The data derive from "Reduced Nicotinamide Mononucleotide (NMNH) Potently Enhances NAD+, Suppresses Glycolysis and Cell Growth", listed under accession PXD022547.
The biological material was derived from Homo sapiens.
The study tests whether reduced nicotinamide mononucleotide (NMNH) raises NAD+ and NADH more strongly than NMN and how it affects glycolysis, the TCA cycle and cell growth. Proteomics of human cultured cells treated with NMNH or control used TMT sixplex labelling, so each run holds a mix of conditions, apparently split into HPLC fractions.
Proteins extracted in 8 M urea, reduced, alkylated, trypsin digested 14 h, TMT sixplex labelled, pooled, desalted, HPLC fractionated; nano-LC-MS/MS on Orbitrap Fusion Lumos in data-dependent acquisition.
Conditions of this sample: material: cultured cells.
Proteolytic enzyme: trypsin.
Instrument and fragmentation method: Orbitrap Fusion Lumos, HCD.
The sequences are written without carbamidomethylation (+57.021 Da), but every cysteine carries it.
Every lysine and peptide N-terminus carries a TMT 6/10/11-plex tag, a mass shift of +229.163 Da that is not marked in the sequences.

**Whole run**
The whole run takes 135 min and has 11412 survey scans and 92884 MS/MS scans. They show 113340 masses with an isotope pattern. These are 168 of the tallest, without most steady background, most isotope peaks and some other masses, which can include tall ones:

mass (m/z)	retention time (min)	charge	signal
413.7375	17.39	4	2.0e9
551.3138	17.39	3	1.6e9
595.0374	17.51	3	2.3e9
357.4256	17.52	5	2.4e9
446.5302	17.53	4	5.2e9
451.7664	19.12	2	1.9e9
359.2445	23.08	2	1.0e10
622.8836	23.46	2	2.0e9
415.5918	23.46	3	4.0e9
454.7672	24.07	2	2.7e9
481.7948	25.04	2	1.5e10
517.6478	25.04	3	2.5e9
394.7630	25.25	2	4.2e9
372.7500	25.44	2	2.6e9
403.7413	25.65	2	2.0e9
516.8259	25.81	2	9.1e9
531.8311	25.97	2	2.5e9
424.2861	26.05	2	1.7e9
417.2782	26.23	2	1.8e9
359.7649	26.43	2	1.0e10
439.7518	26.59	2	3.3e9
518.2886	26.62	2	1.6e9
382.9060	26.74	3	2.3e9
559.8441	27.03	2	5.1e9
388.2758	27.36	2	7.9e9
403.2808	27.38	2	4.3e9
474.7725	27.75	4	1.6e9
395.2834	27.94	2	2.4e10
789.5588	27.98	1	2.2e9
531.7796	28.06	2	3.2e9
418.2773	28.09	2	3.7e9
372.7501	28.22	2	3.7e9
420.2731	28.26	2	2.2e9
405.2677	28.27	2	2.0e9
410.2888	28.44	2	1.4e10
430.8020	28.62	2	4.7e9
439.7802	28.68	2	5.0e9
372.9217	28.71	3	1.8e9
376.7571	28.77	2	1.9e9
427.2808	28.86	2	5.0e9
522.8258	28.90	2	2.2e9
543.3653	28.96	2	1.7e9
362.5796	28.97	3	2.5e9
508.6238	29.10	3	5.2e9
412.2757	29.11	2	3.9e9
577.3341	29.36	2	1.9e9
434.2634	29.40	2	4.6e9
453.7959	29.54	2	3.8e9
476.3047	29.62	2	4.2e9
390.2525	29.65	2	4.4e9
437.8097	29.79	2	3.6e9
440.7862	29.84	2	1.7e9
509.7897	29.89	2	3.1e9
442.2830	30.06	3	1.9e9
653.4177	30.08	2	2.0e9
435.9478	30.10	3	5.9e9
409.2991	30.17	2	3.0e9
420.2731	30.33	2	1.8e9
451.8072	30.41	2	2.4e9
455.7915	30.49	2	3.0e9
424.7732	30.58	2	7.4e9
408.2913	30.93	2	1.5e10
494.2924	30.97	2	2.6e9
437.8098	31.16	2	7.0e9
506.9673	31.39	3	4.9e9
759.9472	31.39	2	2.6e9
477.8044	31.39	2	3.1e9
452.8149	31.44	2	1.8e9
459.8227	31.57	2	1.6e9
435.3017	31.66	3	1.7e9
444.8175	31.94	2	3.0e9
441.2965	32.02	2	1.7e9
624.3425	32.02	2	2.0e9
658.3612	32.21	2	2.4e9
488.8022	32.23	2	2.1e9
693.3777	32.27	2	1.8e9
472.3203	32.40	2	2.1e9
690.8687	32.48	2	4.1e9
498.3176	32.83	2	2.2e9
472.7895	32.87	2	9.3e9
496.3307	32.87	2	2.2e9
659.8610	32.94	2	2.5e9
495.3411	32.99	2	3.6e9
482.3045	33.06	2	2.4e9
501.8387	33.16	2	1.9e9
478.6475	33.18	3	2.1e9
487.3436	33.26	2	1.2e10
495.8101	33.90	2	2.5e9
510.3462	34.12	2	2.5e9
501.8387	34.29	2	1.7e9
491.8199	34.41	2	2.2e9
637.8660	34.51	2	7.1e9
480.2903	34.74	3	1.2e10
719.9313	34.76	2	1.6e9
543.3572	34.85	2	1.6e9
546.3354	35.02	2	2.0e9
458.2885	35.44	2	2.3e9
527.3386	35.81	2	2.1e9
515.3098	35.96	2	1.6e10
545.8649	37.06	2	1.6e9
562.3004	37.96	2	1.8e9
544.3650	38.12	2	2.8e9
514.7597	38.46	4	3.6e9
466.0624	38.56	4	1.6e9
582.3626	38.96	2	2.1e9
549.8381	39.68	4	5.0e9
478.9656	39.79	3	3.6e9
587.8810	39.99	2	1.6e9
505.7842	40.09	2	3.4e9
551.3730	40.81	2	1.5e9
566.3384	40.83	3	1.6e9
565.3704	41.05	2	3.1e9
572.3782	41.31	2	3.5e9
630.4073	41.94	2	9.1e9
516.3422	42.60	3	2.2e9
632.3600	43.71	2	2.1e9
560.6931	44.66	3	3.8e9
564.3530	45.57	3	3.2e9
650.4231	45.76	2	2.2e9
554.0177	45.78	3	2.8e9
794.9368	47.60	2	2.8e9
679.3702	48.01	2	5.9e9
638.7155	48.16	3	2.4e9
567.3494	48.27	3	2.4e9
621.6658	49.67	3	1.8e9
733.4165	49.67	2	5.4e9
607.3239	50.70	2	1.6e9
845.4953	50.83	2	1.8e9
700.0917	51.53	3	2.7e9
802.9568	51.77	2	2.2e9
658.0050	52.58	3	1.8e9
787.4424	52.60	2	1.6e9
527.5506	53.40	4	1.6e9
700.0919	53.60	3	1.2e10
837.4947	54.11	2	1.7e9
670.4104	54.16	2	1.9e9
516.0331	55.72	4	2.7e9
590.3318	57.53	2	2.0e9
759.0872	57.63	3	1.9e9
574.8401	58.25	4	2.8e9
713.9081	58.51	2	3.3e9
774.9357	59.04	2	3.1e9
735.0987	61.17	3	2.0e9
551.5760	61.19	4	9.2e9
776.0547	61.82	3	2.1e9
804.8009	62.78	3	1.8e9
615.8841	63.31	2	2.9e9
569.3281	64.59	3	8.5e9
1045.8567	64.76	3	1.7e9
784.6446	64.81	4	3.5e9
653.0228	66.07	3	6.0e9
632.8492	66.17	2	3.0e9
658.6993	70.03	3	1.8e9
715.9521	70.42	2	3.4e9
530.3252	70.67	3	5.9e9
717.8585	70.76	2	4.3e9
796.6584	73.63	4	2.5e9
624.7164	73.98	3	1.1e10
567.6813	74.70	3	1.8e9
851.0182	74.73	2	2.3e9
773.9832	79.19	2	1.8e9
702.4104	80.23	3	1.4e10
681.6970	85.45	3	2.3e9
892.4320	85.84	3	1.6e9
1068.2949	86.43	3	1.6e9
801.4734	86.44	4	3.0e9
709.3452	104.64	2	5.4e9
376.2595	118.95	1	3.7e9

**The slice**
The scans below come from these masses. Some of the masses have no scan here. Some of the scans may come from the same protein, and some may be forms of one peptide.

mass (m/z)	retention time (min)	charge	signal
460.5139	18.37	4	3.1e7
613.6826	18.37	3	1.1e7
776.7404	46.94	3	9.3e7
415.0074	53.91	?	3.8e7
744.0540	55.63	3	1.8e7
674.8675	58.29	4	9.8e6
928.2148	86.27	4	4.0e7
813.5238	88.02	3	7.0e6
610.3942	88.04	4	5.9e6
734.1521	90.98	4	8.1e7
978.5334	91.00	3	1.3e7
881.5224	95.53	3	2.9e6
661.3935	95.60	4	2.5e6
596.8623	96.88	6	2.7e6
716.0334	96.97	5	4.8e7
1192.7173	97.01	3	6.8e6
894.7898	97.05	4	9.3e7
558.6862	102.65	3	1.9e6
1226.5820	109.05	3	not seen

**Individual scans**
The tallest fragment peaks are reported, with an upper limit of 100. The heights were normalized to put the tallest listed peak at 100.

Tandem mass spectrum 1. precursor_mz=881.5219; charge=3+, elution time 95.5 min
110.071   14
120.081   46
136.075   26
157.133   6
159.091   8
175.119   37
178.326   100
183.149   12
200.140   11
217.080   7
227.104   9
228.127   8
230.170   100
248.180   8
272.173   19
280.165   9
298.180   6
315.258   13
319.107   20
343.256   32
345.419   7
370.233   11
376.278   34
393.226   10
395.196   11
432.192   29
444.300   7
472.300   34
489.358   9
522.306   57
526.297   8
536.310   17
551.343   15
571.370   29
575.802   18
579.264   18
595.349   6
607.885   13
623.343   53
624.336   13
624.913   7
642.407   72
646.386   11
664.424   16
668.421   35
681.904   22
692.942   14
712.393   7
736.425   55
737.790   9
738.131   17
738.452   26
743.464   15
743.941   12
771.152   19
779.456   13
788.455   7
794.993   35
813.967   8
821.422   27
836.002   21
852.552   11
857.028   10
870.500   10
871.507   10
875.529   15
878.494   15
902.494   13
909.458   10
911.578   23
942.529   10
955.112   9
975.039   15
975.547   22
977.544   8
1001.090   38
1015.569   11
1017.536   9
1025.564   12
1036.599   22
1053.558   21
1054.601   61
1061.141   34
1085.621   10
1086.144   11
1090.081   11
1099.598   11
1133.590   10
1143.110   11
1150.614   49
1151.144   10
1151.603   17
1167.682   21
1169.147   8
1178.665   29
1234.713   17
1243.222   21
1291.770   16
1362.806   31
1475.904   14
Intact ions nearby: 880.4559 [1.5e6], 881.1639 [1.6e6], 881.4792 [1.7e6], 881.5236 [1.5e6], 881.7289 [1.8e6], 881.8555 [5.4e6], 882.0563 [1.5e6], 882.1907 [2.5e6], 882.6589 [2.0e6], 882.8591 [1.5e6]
Candidates: {"LEVAPISDIIAIKSPDTFVR": "99%"}
From: Electron transfer flavoprotein subunit alpha, mitochondrial (ETFA, P13804)
Peaks accounted for: 120.081 -> imm F, 175.119 -> y1, 230.170 -> whole tag, 280.165 -> internal-PIS-18, 298.180 -> internal-PIS, 315.258 -> a1, 343.256 -> b1, 444.300 -> a2, 472.300 -> b2, 522.306 -> y4, 571.370 -> b3, 642.407 -> b4, 646.386 -> y9^2, 681.904 -> y10^2, 738.452 -> y11^2, 794.993 -> y12^2, 821.422 -> y7, 852.552 -> b6, 875.529 -> p-18^3, 911.578 -> b13^2, 955.112 -> b14^2, 1001.090 -> y16^2, 1036.599 -> y17^2, 1054.601 -> b8, 1061.141 -> b16^2, 1086.144 -> y18^2, 1167.682 -> b9, 1178.665 -> y8, 1234.713 -> b19^2, 1291.770 -> y9, 1362.806 -> y10, 1475.904 -> y11

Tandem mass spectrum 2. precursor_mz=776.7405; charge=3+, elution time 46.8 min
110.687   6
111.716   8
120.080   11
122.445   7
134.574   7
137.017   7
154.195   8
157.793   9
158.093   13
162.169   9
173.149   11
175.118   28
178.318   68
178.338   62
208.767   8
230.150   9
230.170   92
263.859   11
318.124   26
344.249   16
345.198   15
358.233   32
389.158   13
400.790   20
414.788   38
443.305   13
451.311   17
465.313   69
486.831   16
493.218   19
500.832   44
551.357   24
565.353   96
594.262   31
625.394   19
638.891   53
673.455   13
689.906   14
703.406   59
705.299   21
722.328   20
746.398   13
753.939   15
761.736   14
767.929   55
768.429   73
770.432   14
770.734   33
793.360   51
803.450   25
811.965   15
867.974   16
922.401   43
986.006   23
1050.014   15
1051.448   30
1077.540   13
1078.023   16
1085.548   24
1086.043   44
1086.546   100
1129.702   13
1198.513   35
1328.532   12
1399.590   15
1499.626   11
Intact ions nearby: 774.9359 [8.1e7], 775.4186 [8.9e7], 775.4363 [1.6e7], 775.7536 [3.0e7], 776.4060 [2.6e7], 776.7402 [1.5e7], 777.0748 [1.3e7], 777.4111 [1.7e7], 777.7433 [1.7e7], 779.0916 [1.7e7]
Candidates: unassigned
Several fragments fit a peptide of similar m/z: QKLTAEFEEAQTSACR (3+, m/z 776.40): 175.118 -> y1, 493.218 -> y4, 594.262 -> y5, 722.328 -> y6, 793.360 -> y7, 922.401 -> y8, 1051.448 -> y9, 1129.702 -> b6, 1198.513 -> y10

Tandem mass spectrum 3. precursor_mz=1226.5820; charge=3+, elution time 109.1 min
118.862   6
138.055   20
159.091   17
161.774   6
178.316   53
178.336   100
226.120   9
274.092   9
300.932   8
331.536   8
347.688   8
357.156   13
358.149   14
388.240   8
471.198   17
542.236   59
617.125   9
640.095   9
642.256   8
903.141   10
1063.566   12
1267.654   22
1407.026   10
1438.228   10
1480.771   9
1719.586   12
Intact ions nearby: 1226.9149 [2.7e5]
Candidates: unassigned

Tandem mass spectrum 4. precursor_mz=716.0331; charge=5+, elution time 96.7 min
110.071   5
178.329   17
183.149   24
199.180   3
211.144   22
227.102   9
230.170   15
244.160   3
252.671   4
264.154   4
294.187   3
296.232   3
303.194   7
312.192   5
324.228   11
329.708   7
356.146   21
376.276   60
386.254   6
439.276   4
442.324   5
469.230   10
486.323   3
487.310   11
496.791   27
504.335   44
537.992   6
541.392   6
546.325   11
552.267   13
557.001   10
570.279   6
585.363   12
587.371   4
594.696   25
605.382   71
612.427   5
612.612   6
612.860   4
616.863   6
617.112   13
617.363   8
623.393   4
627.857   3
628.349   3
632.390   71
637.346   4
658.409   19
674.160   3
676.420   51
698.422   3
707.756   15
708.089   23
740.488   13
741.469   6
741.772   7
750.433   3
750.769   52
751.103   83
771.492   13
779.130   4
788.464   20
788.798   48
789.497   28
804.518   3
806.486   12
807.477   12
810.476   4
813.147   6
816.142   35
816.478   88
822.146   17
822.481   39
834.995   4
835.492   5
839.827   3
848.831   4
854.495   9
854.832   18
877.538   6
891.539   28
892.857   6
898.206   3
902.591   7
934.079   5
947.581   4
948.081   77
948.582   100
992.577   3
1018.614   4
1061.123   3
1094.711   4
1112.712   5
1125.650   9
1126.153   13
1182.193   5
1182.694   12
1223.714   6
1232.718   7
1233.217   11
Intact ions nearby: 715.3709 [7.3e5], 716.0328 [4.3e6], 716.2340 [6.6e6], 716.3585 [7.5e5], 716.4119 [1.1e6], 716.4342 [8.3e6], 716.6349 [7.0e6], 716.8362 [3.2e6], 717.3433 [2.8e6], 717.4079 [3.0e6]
Candidates: {"VLVAQHDVYKGLLPEELTPLILATQK": "99%"}
From: Electron transfer flavoprotein subunit alpha, mitochondrial (ETFA, P13804)
Peaks accounted for: 110.071 -> imm H, 183.149 -> internal-LP-28, 211.144 -> internal-LP, 227.102 -> internal-PE, 230.170 -> whole tag, 244.160 -> y2-17^2, 252.671 -> y2^2, 294.187 -> y3-18^2, 303.194 -> y3^2, 312.192 -> internal-LTP, 324.228 -> internal-LLP, 329.708 -> y4-18^2, 356.146 -> internal-PEE, 376.276 -> y1, 386.254 -> y5-18^2, 439.276 -> b6^2, 442.324 -> b2, 469.230 -> internal-LPEE, 486.323 -> y2-18, 487.310 -> y2-17, 496.791 -> b7^2, 504.335 -> y2, 537.992 -> b10^3, 541.392 -> b3, 546.325 -> b8^2, 557.001 -> b11^3, 570.279 -> internal-PEELT, 587.371 -> y3-18, 594.696 -> b12^3, 605.382 -> y3, 612.427 -> b4, 627.857 -> b9^2, 632.390 -> b13^3, 658.409 -> y4-18, 676.420 -> y4, 707.756 -> b15^3, 708.089 -> b15^3 M+1, 740.488 -> b5, 750.769 -> b16^3, 751.103 -> b16^3 M+1, 771.492 -> y5-18, 788.464 -> b17^3, 788.798 -> b17^3 M+1, 789.497 -> y5, 806.486 -> b10^2, 822.146 -> b18^3, 822.481 -> b18^3 M+1, 834.995 -> b11^2, 835.492 -> b11^2 M+1, 854.495 -> b19^3, 854.832 -> b19^3 M+1, 891.539 -> b12^2, 902.591 -> y6, 948.081 -> b13^2, 948.582 -> b13^2 M+1, 992.577 -> b7, 1061.123 -> b15^2, 1094.711 -> y8-18, 1125.650 -> b16^2, 1126.153 -> b16^2 M+1, 1182.193 -> b17^2, 1182.694 -> b17^2 M+1, 1223.714 -> b18-18^2, 1232.718 -> b18^2, 1233.217 -> b18^2 M+1

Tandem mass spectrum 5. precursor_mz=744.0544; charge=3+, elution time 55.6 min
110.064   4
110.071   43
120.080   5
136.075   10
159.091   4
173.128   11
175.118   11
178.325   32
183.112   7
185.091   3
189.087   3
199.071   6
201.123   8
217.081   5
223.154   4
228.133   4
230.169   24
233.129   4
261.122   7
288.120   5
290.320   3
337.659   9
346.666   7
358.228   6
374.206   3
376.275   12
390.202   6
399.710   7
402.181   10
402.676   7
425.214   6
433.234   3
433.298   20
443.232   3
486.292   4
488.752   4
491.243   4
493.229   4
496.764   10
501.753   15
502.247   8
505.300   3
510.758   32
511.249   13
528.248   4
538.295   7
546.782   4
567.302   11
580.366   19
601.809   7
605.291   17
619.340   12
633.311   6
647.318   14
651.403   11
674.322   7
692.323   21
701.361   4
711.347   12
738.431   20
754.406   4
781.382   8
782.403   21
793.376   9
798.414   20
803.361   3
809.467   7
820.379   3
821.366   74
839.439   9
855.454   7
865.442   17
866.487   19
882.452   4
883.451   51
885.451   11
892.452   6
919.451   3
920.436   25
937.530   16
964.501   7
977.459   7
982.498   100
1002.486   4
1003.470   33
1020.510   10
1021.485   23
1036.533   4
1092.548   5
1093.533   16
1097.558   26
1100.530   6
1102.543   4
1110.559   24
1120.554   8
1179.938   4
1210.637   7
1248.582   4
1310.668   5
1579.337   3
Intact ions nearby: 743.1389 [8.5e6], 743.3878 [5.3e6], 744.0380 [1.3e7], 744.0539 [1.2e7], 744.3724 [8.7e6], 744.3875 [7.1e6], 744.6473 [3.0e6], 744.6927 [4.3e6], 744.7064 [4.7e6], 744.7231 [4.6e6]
Candidates: {"QFNYTHICAGASAFGK": "99%"}
From: Electron transfer flavoprotein subunit alpha, mitochondrial (ETFA, P13804)
Peaks accounted for: 110.071 -> imm H, 120.080 -> imm F, 136.075 -> imm Y, 230.169 -> whole tag, 358.228 -> b1, 376.275 -> y1, 402.181 -> internal-ICAG, 433.298 -> y2, 501.753 -> b6-18^2, 502.247 -> b6-17^2, 505.300 -> b2, 510.758 -> b6^2, 567.302 -> b7^2, 580.366 -> y3, 619.340 -> b3, 647.318 -> b8^2, 651.403 -> y4, 674.322 -> b9-17^2, 711.347 -> b10^2, 738.431 -> y5, 754.406 -> a4, 781.382 -> b12-18^2, 782.403 -> b4, 809.467 -> y6, 855.454 -> a5, 865.442 -> b5-18, 866.487 -> y7, 883.451 -> b5, 937.530 -> y8, 1020.510 -> b6, 1097.558 -> y9, 1210.637 -> y10
Probably co-isolated: CTNSEVTVQPSPYLSYR (3+, m/z 744.04): 175.118 -> y1, 425.214 -> y3, 538.295 -> y4, 605.291 -> b3, 692.323 -> b4, 701.361 -> y5, 798.414 -> y6, 821.366 -> b5, 885.451 -> y7, 920.436 -> b6, 982.498 -> y8, 1021.485 -> b7, 1110.559 -> y9, 1120.554 -> b8, 1310.668 -> y11

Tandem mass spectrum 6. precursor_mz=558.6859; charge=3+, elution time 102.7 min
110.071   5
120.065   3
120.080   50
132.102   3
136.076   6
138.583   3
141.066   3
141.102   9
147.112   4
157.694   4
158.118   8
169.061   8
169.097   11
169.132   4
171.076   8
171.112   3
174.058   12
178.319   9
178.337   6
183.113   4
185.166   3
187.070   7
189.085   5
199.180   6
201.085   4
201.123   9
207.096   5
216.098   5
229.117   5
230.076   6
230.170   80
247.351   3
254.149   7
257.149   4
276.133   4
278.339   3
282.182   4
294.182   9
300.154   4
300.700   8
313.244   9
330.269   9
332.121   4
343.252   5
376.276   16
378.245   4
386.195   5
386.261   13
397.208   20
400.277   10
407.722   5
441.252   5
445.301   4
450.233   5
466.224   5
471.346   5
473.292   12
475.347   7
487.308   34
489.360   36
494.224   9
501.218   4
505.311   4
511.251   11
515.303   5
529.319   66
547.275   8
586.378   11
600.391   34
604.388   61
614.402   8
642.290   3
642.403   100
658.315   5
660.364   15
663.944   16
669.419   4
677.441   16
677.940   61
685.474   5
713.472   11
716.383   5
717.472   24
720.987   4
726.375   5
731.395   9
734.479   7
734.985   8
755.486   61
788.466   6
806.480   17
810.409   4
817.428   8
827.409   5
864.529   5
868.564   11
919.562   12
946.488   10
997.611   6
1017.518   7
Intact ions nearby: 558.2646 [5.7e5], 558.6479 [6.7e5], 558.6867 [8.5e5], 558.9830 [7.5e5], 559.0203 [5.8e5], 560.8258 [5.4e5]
Candidates: {"GIEILLEKLST": "99%"}
From: Pumilio homolog 3 (PUM3, Q15397)
Peaks accounted for: 120.065 -> y1, 189.085 -> y2-18, 207.096 -> y2, 230.170 -> whole tag, 400.277 -> b2, 529.319 -> b3, 600.391 -> internal-LEK, 642.403 -> b4, 669.419 -> b8-17^2, 677.441 -> y4, 677.940 -> b8^2, 713.472 -> internal-LLEK, 734.479 -> b9^2, 734.985 -> b9^2 M+1, 755.486 -> b5, 788.466 -> y5-18, 806.480 -> y5, 868.564 -> b6, 919.562 -> y6, 997.611 -> b7

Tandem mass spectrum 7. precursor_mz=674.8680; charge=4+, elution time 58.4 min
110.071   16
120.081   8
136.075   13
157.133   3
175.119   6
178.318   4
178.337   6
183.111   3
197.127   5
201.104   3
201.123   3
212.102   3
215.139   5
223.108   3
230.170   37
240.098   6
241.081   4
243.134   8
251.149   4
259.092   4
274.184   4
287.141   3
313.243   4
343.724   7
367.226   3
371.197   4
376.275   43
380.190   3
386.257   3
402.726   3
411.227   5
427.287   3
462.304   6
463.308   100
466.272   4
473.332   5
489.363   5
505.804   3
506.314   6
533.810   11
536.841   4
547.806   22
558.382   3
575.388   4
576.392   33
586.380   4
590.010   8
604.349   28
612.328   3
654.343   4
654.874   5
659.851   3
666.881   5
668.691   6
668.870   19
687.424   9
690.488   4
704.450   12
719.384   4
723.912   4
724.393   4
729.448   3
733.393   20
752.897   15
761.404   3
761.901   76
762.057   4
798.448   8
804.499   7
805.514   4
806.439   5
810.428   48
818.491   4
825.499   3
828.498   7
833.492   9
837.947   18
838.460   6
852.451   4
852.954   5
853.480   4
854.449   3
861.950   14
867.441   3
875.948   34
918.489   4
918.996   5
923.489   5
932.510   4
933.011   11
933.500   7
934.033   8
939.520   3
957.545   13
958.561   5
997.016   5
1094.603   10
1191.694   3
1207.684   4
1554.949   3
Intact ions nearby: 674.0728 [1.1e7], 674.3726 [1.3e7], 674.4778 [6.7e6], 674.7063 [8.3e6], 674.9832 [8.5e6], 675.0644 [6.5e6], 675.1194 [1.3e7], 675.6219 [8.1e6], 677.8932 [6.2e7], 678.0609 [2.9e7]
Candidates: unknown

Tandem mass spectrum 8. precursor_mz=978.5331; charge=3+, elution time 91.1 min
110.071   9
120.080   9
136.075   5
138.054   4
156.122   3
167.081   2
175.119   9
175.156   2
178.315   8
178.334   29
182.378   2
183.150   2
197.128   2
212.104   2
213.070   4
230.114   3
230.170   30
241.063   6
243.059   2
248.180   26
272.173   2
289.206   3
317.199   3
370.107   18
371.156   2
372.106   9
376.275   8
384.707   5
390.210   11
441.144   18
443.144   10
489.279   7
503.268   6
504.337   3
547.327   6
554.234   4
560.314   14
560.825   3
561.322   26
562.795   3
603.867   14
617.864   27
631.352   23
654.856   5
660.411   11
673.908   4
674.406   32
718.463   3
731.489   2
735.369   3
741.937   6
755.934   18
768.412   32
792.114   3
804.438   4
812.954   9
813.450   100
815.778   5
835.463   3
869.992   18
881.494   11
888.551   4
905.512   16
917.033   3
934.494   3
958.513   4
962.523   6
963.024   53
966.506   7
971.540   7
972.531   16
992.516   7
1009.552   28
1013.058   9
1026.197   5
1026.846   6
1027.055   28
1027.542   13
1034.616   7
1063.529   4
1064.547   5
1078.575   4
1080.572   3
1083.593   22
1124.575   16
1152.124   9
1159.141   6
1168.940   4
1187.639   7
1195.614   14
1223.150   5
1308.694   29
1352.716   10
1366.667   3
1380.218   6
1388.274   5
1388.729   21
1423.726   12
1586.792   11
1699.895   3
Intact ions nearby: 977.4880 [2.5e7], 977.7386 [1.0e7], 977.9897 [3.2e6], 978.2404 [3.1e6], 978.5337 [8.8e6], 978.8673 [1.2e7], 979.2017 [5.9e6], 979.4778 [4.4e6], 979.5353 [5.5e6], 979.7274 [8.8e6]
Candidates: {"SGENFKLLYDLADQLHAAVGASR": "99%"}
From: Electron transfer flavoprotein subunit alpha, mitochondrial (ETFA, P13804)
Peaks accounted for: 110.071 -> imm H, 120.080 -> imm F, 136.075 -> imm Y, 175.119 -> y1, 230.170 -> whole tag, 289.206 -> a1, 317.199 -> b1, 384.707 -> y8^2, 390.210 -> y4, 489.279 -> y5, 503.268 -> b3, 560.314 -> y6, 561.322 -> b6^2, 562.795 -> y11^2, 617.864 -> b7^2, 631.352 -> y7, 654.856 -> y13^2, 674.406 -> b8^2, 755.934 -> b9^2, 768.412 -> y8, 804.438 -> b10-18^2, 813.450 -> b10^2, 869.992 -> b11^2, 881.494 -> y9, 905.512 -> b12^2, 963.024 -> b13^2, 972.531 -> p-18^3, 992.516 -> y10-17, 1009.552 -> y10, 1027.055 -> b14^2, 1083.593 -> b15^2, 1124.575 -> y11, 1152.124 -> b16^2, 1159.141 -> y19^2, 1187.639 -> b17^2, 1195.614 -> y12, 1223.150 -> b18^2, 1308.694 -> y13, 1423.726 -> y14, 1586.792 -> y15, 1699.895 -> y16

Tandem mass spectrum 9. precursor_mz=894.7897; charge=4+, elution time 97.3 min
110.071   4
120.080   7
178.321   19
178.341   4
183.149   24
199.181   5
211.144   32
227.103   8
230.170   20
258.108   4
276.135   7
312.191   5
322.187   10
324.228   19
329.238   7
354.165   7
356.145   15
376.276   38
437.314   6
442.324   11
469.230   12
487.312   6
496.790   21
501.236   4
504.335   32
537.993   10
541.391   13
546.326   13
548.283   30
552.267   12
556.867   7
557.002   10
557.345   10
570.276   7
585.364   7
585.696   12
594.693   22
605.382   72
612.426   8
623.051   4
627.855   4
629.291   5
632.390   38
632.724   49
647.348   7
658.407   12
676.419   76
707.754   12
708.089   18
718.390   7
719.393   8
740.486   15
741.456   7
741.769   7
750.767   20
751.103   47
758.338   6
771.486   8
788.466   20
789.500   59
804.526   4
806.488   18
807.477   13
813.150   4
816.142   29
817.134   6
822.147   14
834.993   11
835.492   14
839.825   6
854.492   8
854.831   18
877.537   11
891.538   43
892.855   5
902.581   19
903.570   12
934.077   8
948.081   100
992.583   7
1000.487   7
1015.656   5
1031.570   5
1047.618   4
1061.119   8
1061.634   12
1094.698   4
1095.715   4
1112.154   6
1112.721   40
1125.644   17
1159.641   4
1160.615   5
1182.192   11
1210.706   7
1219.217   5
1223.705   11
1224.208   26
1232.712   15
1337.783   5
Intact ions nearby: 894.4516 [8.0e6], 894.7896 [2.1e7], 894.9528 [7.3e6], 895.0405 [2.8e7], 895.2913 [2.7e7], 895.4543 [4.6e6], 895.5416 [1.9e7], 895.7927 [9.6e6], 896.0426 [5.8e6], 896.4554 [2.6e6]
Same neutral mass as scan 4, in a different charge state. Shared peaks include scan 4's b18^3, b19^3, y1, y2, y3, y4, y5 and y6.
Candidates: {"VLVAQHDVYKGLLPEELTPLILATQK": "99%"}
From: Electron transfer flavoprotein subunit alpha, mitochondrial (ETFA, P13804)
Peaks accounted for: 110.071 -> imm H, 183.149 -> internal-LP-28, 211.144 -> internal-LP, 227.103 -> internal-PE, 230.170 -> whole tag, 312.191 -> internal-LTP, 324.228 -> internal-LLP, 329.238 -> b1, 356.145 -> internal-PEE, 376.276 -> y1, 437.314 -> internal-PLIL, 442.324 -> b2, 469.230 -> internal-LPEE, 487.312 -> y2-17, 496.790 -> b7^2, 504.335 -> y2, 537.993 -> b10^3, 541.391 -> b3, 546.326 -> b8^2, 556.867 -> y8^2, 557.002 -> b11^3, 570.276 -> internal-PEELT, 594.693 -> b12^3, 605.382 -> y3, 612.426 -> b4, 627.855 -> b9^2, 632.390 -> b13^3, 632.724 -> b13^3 M+1, 658.407 -> y4-18, 676.419 -> y4, 707.754 -> b15^3, 708.089 -> b15^3 M+1, 740.486 -> b5, 750.767 -> b16^3, 751.103 -> b16^3 M+1, 771.486 -> y5-18, 788.466 -> b17^3, 789.500 -> y5, 806.488 -> b10^2, 822.147 -> b18^3, 834.993 -> b11^2, 835.492 -> b11^2 M+1, 854.492 -> b19^3, 854.831 -> b19^3 M+1, 877.537 -> b6, 891.538 -> b12^2, 902.581 -> y6, 948.081 -> b13^2, 992.583 -> b7, 1015.656 -> y7, 1061.119 -> b15^2, 1094.698 -> y8-18, 1112.721 -> y8, 1125.644 -> b16^2, 1182.192 -> b17^2, 1223.705 -> b18-18^2, 1224.208 -> b18-17^2, 1232.712 -> b18^2, 1337.783 -> b20^2

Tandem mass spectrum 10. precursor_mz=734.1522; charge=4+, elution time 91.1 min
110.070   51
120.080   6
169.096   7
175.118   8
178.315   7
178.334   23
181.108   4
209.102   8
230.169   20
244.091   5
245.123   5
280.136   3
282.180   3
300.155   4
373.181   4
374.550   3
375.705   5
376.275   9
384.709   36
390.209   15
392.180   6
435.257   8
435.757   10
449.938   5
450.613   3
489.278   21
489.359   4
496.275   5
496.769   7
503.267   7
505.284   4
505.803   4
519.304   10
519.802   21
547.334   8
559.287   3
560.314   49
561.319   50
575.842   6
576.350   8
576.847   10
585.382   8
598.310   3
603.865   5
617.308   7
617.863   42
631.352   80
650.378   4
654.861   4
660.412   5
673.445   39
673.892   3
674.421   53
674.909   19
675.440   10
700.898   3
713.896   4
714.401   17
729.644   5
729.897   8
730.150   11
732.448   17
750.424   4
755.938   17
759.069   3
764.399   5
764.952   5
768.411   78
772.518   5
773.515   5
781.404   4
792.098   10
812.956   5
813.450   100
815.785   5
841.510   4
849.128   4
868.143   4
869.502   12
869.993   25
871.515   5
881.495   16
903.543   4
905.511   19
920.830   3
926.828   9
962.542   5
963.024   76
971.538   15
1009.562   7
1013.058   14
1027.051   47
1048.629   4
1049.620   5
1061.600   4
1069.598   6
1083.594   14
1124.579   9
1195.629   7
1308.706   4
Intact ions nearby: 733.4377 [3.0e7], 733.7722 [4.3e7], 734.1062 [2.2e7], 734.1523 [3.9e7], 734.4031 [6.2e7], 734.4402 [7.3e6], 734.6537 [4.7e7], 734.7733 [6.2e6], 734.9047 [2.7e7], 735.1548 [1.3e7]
Same neutral mass as scan 8, in a different charge state and at about the same time. Shared peaks include that scan's y7, y8, y8^2, y9, y10, y11, y13 and y13^2.
Candidates: {"SGENFKLLYDLADQLHAAVGASR": "99%"}
From: Electron transfer flavoprotein subunit alpha, mitochondrial (ETFA, P13804)
Peaks accounted for: 110.070 -> imm H, 120.080 -> imm F, 175.118 -> y1, 181.108 -> internal-HA-28, 209.102 -> internal-HA, 230.169 -> whole tag, 244.091 -> internal-EN, 245.123 -> y2-17, 300.155 -> internal-DLA, 373.181 -> y4-17, 375.705 -> y8-18^2, 384.709 -> y8^2, 390.209 -> y4, 392.180 -> internal-LYD, 489.278 -> y5, 496.275 -> y10-18^2, 496.769 -> y10-17^2, 503.267 -> b3, 505.284 -> y10^2, 560.314 -> y6, 561.319 -> b6^2, 598.310 -> y12^2, 617.308 -> b4, 617.863 -> b7^2, 631.352 -> y7, 654.861 -> y13^2, 729.644 -> p-18^4, 729.897 -> p-17^4, 730.150 -> p-17^4 M+1, 755.938 -> b9^2, 768.411 -> y8, 792.098 -> b17^3, 813.450 -> b10^2, 869.993 -> b11^2, 881.495 -> y9, 905.511 -> b12^2, 963.024 -> b13^2, 1009.562 -> y10, 1027.051 -> b14^2, 1083.594 -> b15^2, 1124.579 -> y11, 1308.706 -> y13
Probably co-isolated: ELLFHPALFEVPSLK (3+, m/z 733.44): 376.275 -> y1, 489.359 -> y2, 585.382 -> b3, 673.445 -> y4, 732.448 -> b4, 772.518 -> y5, 869.502 -> b5, 1048.629 -> y7

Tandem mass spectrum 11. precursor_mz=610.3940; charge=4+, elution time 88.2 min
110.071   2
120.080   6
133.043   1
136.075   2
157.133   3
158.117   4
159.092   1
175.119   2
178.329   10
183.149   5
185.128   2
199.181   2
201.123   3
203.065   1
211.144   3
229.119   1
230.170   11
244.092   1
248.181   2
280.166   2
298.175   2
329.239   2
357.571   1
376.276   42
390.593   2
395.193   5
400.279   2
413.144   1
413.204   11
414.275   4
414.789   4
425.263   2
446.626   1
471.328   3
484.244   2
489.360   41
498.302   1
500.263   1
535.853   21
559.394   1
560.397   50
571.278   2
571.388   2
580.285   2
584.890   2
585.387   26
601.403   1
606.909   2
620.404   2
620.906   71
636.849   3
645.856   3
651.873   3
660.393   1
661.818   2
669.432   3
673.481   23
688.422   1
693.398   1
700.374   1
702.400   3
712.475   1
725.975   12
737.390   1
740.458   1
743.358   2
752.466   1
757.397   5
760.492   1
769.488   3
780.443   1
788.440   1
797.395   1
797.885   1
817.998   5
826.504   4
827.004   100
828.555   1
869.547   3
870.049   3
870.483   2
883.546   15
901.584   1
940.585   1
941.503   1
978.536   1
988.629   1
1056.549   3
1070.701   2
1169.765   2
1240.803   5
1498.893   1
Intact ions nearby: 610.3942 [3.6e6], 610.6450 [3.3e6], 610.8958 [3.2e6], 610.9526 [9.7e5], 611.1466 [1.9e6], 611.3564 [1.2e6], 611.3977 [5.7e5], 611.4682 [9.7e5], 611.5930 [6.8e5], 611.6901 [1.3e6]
Candidates: {"VAAKLEVAPISDIIAIK": "99%"}
From: Electron transfer flavoprotein subunit alpha, mitochondrial (ETFA, P13804)
Peaks accounted for: 157.133 -> internal-IA-28, 183.149 -> internal-PI-28, 185.128 -> internal-IA, 201.123 -> internal-IS, 203.065 -> internal-SD, 211.144 -> internal-PI, 229.119 -> internal-EV, 230.170 -> whole tag, 280.166 -> internal-PIS-18, 298.175 -> internal-PIS, 329.239 -> b1, 376.276 -> y1, 400.279 -> b2, 413.204 -> internal-PISD, 414.789 -> b4^2, 471.328 -> b5^2, 489.360 -> y2, 535.853 -> b6^2, 560.397 -> y3, 585.387 -> b7^2, 620.906 -> b8^2, 669.432 -> b9^2, 673.481 -> y4, 725.975 -> b10^2, 740.458 -> y12-18^2, 760.492 -> b11-18^2, 769.488 -> b11^2, 817.998 -> b12-18^2, 827.004 -> b12^2, 883.546 -> b13^2, 901.584 -> y6, 988.629 -> y7, 1070.701 -> b6, 1169.765 -> b7, 1240.803 -> b8

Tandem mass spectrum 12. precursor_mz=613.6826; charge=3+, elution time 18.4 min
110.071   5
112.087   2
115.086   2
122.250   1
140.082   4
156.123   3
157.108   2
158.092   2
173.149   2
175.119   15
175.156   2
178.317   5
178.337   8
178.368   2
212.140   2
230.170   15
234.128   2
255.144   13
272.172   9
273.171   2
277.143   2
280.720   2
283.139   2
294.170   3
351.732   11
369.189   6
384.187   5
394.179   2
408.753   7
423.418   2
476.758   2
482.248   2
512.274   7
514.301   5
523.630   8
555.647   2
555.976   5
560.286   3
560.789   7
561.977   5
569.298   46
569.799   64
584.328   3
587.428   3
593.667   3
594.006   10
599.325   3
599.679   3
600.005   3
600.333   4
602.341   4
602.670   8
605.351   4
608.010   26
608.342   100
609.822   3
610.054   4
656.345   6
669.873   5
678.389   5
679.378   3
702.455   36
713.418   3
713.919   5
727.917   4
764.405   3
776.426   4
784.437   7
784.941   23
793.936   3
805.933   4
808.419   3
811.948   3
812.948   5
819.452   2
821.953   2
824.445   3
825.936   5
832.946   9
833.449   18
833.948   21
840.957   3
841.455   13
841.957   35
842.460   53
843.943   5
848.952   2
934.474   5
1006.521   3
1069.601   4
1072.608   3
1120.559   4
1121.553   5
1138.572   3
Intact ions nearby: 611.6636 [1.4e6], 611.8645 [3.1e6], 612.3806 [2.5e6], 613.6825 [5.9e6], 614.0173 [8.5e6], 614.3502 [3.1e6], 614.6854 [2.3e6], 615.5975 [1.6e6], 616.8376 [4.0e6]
Candidates: {"KDNPNRGNVNPR": "99%"}
From: Actin-binding protein WASF2 (WASF2, Q9Y6W5)
Peaks accounted for: 112.087 -> imm R-17, 157.108 -> y1-18, 158.092 -> y1-17, 175.119 -> y1, 230.170 -> whole tag, 255.144 -> y2-17, 272.172 -> y2, 351.732 -> b2^2, 369.189 -> y3-17, 408.753 -> b3^2, 482.248 -> internal-NPNR, 512.274 -> y9^2, 514.301 -> b5^2, 560.789 -> y10-17^2, 569.298 -> y10^2, 569.799 -> y10^2 M+1, 587.428 -> b1, 599.325 -> y5, 608.010 -> p-17^3, 656.345 -> y6, 702.455 -> b2, 784.437 -> b10^2, 824.445 -> b11-17^2, 1006.521 -> y9-17, 1120.559 -> y10-17

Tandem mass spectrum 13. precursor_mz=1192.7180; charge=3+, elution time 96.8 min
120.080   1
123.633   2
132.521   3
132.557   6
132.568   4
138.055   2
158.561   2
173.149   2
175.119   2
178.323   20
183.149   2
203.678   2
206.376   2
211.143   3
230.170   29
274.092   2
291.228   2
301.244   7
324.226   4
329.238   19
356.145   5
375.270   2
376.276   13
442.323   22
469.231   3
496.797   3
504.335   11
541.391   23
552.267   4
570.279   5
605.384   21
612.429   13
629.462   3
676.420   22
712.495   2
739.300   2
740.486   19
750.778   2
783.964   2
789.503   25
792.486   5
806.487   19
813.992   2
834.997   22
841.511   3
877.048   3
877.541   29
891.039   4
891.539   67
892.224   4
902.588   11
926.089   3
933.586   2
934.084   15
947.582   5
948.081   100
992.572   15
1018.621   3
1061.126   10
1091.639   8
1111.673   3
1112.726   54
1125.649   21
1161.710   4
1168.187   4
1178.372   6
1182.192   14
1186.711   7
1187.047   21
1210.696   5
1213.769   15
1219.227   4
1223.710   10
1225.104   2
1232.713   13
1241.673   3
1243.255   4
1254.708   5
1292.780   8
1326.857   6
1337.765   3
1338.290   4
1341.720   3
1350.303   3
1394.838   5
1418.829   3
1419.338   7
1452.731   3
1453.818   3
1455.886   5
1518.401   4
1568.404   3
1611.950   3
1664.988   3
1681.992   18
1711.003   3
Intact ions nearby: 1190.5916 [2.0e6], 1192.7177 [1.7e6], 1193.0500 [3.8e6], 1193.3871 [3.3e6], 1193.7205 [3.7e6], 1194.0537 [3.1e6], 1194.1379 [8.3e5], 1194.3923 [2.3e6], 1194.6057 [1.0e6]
Same neutral mass as scan 9, at another charge. The peaks in common include that scan's b18^2, y1, y2, y3, y4, y5, y6 and y8.
Candidates: {"VLVAQHDVYKGLLPEELTPLILATQK": "99%"}
From: Electron transfer flavoprotein subunit alpha, mitochondrial (ETFA, P13804)
Peaks accounted for: 183.149 -> internal-LP-28, 211.143 -> internal-LP, 230.170 -> whole tag, 301.244 -> a1, 324.226 -> internal-LLP, 329.238 -> b1, 356.145 -> internal-PEE, 376.276 -> y1, 442.323 -> b2, 469.231 -> internal-LPEE, 504.335 -> y2, 541.391 -> b3, 570.279 -> internal-PEELT, 605.384 -> y3, 612.429 -> b4, 676.420 -> y4, 712.495 -> a5, 740.486 -> b5, 783.964 -> y12-18^2, 789.503 -> y5, 806.487 -> b10^2, 834.997 -> b11^2, 877.541 -> b6, 891.539 -> b12^2, 902.588 -> y6, 948.081 -> b13^2, 992.572 -> b7, 1061.126 -> b15^2, 1091.639 -> b8, 1112.726 -> y8, 1125.649 -> b16^2, 1182.192 -> b17^2, 1186.711 -> p-18^3, 1187.047 -> p-17^3, 1213.769 -> y9, 1223.710 -> b18-18^2, 1232.713 -> b18^2, 1243.255 -> y18^2, 1254.708 -> b9, 1292.780 -> y19^2, 1326.857 -> y10, 1350.303 -> y20^2, 1418.829 -> y21^2, 1419.338 -> y21^2 M+1, 1455.886 -> y11, 1611.950 -> b10, 1681.992 -> y13

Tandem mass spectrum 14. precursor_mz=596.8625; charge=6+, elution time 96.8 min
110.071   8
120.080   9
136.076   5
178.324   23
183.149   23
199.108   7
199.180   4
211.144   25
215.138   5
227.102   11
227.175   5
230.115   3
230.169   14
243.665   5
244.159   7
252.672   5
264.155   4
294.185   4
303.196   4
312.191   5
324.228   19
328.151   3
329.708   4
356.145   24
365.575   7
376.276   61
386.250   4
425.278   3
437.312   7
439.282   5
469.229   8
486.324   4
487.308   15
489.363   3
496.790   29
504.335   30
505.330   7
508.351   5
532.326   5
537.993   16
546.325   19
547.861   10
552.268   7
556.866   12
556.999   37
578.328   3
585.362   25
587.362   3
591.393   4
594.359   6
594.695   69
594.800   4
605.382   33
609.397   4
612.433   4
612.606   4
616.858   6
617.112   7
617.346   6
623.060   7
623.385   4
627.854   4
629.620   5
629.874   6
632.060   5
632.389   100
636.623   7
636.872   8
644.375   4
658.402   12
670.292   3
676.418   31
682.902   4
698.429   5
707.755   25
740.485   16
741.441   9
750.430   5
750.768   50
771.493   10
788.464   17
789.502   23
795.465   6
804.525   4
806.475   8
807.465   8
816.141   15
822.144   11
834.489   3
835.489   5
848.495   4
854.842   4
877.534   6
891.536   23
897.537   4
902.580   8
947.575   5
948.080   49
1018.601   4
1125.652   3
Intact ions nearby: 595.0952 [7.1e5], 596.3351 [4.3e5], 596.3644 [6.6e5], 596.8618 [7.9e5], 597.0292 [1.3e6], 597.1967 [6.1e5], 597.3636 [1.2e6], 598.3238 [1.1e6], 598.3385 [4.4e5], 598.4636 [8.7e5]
The same neutral mass as scan 13, at another charge and at about the same time. Recurring here: scan 13's b13^2, b16^2, y1, y2, y3, y4, y5 and y6.
Candidates: {"VLVAQHDVYKGLLPEELTPLILATQK": "99%"}
From: Electron transfer flavoprotein subunit alpha, mitochondrial (ETFA, P13804)
Peaks accounted for: 110.071 -> imm H, 136.076 -> imm Y, 183.149 -> internal-LP-28, 199.108 -> internal-TP, 199.180 -> internal-LL-28, 211.144 -> internal-LP, 215.138 -> internal-LT, 227.102 -> internal-PE, 227.175 -> internal-LL, 230.115 -> internal-TQ, 230.169 -> whole tag, 244.159 -> y2-17^2, 252.672 -> y2^2, 303.196 -> y3^2, 312.191 -> internal-LTP, 324.228 -> internal-LLP, 329.708 -> y4-18^2, 356.145 -> internal-PEE, 376.276 -> y1, 386.250 -> y5-18^2, 425.278 -> internal-LTPL, 437.312 -> internal-PLIL, 469.229 -> internal-LPEE, 486.324 -> y2-18, 487.308 -> y2-17, 496.790 -> b7^2, 504.335 -> y2, 508.351 -> internal-PLILA, 537.993 -> b10^3, 546.325 -> b8^2, 547.861 -> y8-18^2, 556.866 -> y8^2, 556.999 -> b11^3, 594.695 -> b12^3, 605.382 -> y3, 609.397 -> internal-PLILAT, 612.433 -> b4, 627.854 -> b9^2, 632.389 -> b13^3, 658.402 -> y4-18, 676.418 -> y4, 707.755 -> b15^3, 740.485 -> b5, 750.768 -> b16^3, 771.493 -> y5-18, 788.464 -> b17^3, 789.502 -> y5, 822.144 -> b18^3, 891.536 -> b12^2, 902.580 -> y6, 948.080 -> b13^2, 1125.652 -> b16^2

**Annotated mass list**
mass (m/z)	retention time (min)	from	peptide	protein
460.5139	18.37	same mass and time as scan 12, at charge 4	KDNPNRGNVNPR	WASF2
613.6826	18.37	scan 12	KDNPNRGNVNPR	WASF2
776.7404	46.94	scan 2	unknown	-
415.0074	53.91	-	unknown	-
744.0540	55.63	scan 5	QFNYTHICAGASAFGK	ETFA
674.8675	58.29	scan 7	unknown	-
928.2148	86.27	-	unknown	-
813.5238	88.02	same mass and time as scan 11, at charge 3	VAAKLEVAPISDIIAIK	ETFA
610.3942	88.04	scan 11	VAAKLEVAPISDIIAIK	ETFA
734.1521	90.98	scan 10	SGENFKLLYDLADQLHAAVGASR	ETFA
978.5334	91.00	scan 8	SGENFKLLYDLADQLHAAVGASR	ETFA
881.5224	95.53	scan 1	LEVAPISDIIAIKSPDTFVR	ETFA
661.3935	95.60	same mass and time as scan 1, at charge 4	LEVAPISDIIAIKSPDTFVR	ETFA
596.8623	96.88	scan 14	VLVAQHDVYKGLLPEELTPLILATQK	ETFA
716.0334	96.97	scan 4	VLVAQHDVYKGLLPEELTPLILATQK	ETFA
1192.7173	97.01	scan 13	VLVAQHDVYKGLLPEELTPLILATQK	ETFA
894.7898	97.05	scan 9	VLVAQHDVYKGLLPEELTPLILATQK	ETFA
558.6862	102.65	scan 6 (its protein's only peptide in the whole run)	GIEILLEKLST	PUM3 (rests on one peptide)
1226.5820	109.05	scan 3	unknown	-

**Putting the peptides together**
- Scans 1, 4, 5, 8, 9, 10, 11, 13 and 14: 5 peptides of Electron transfer flavoprotein subunit alpha, mitochondrial (ETFA, P13804). These scans cover residues 76-117, 123-146 and 227-249 of its 333 residues.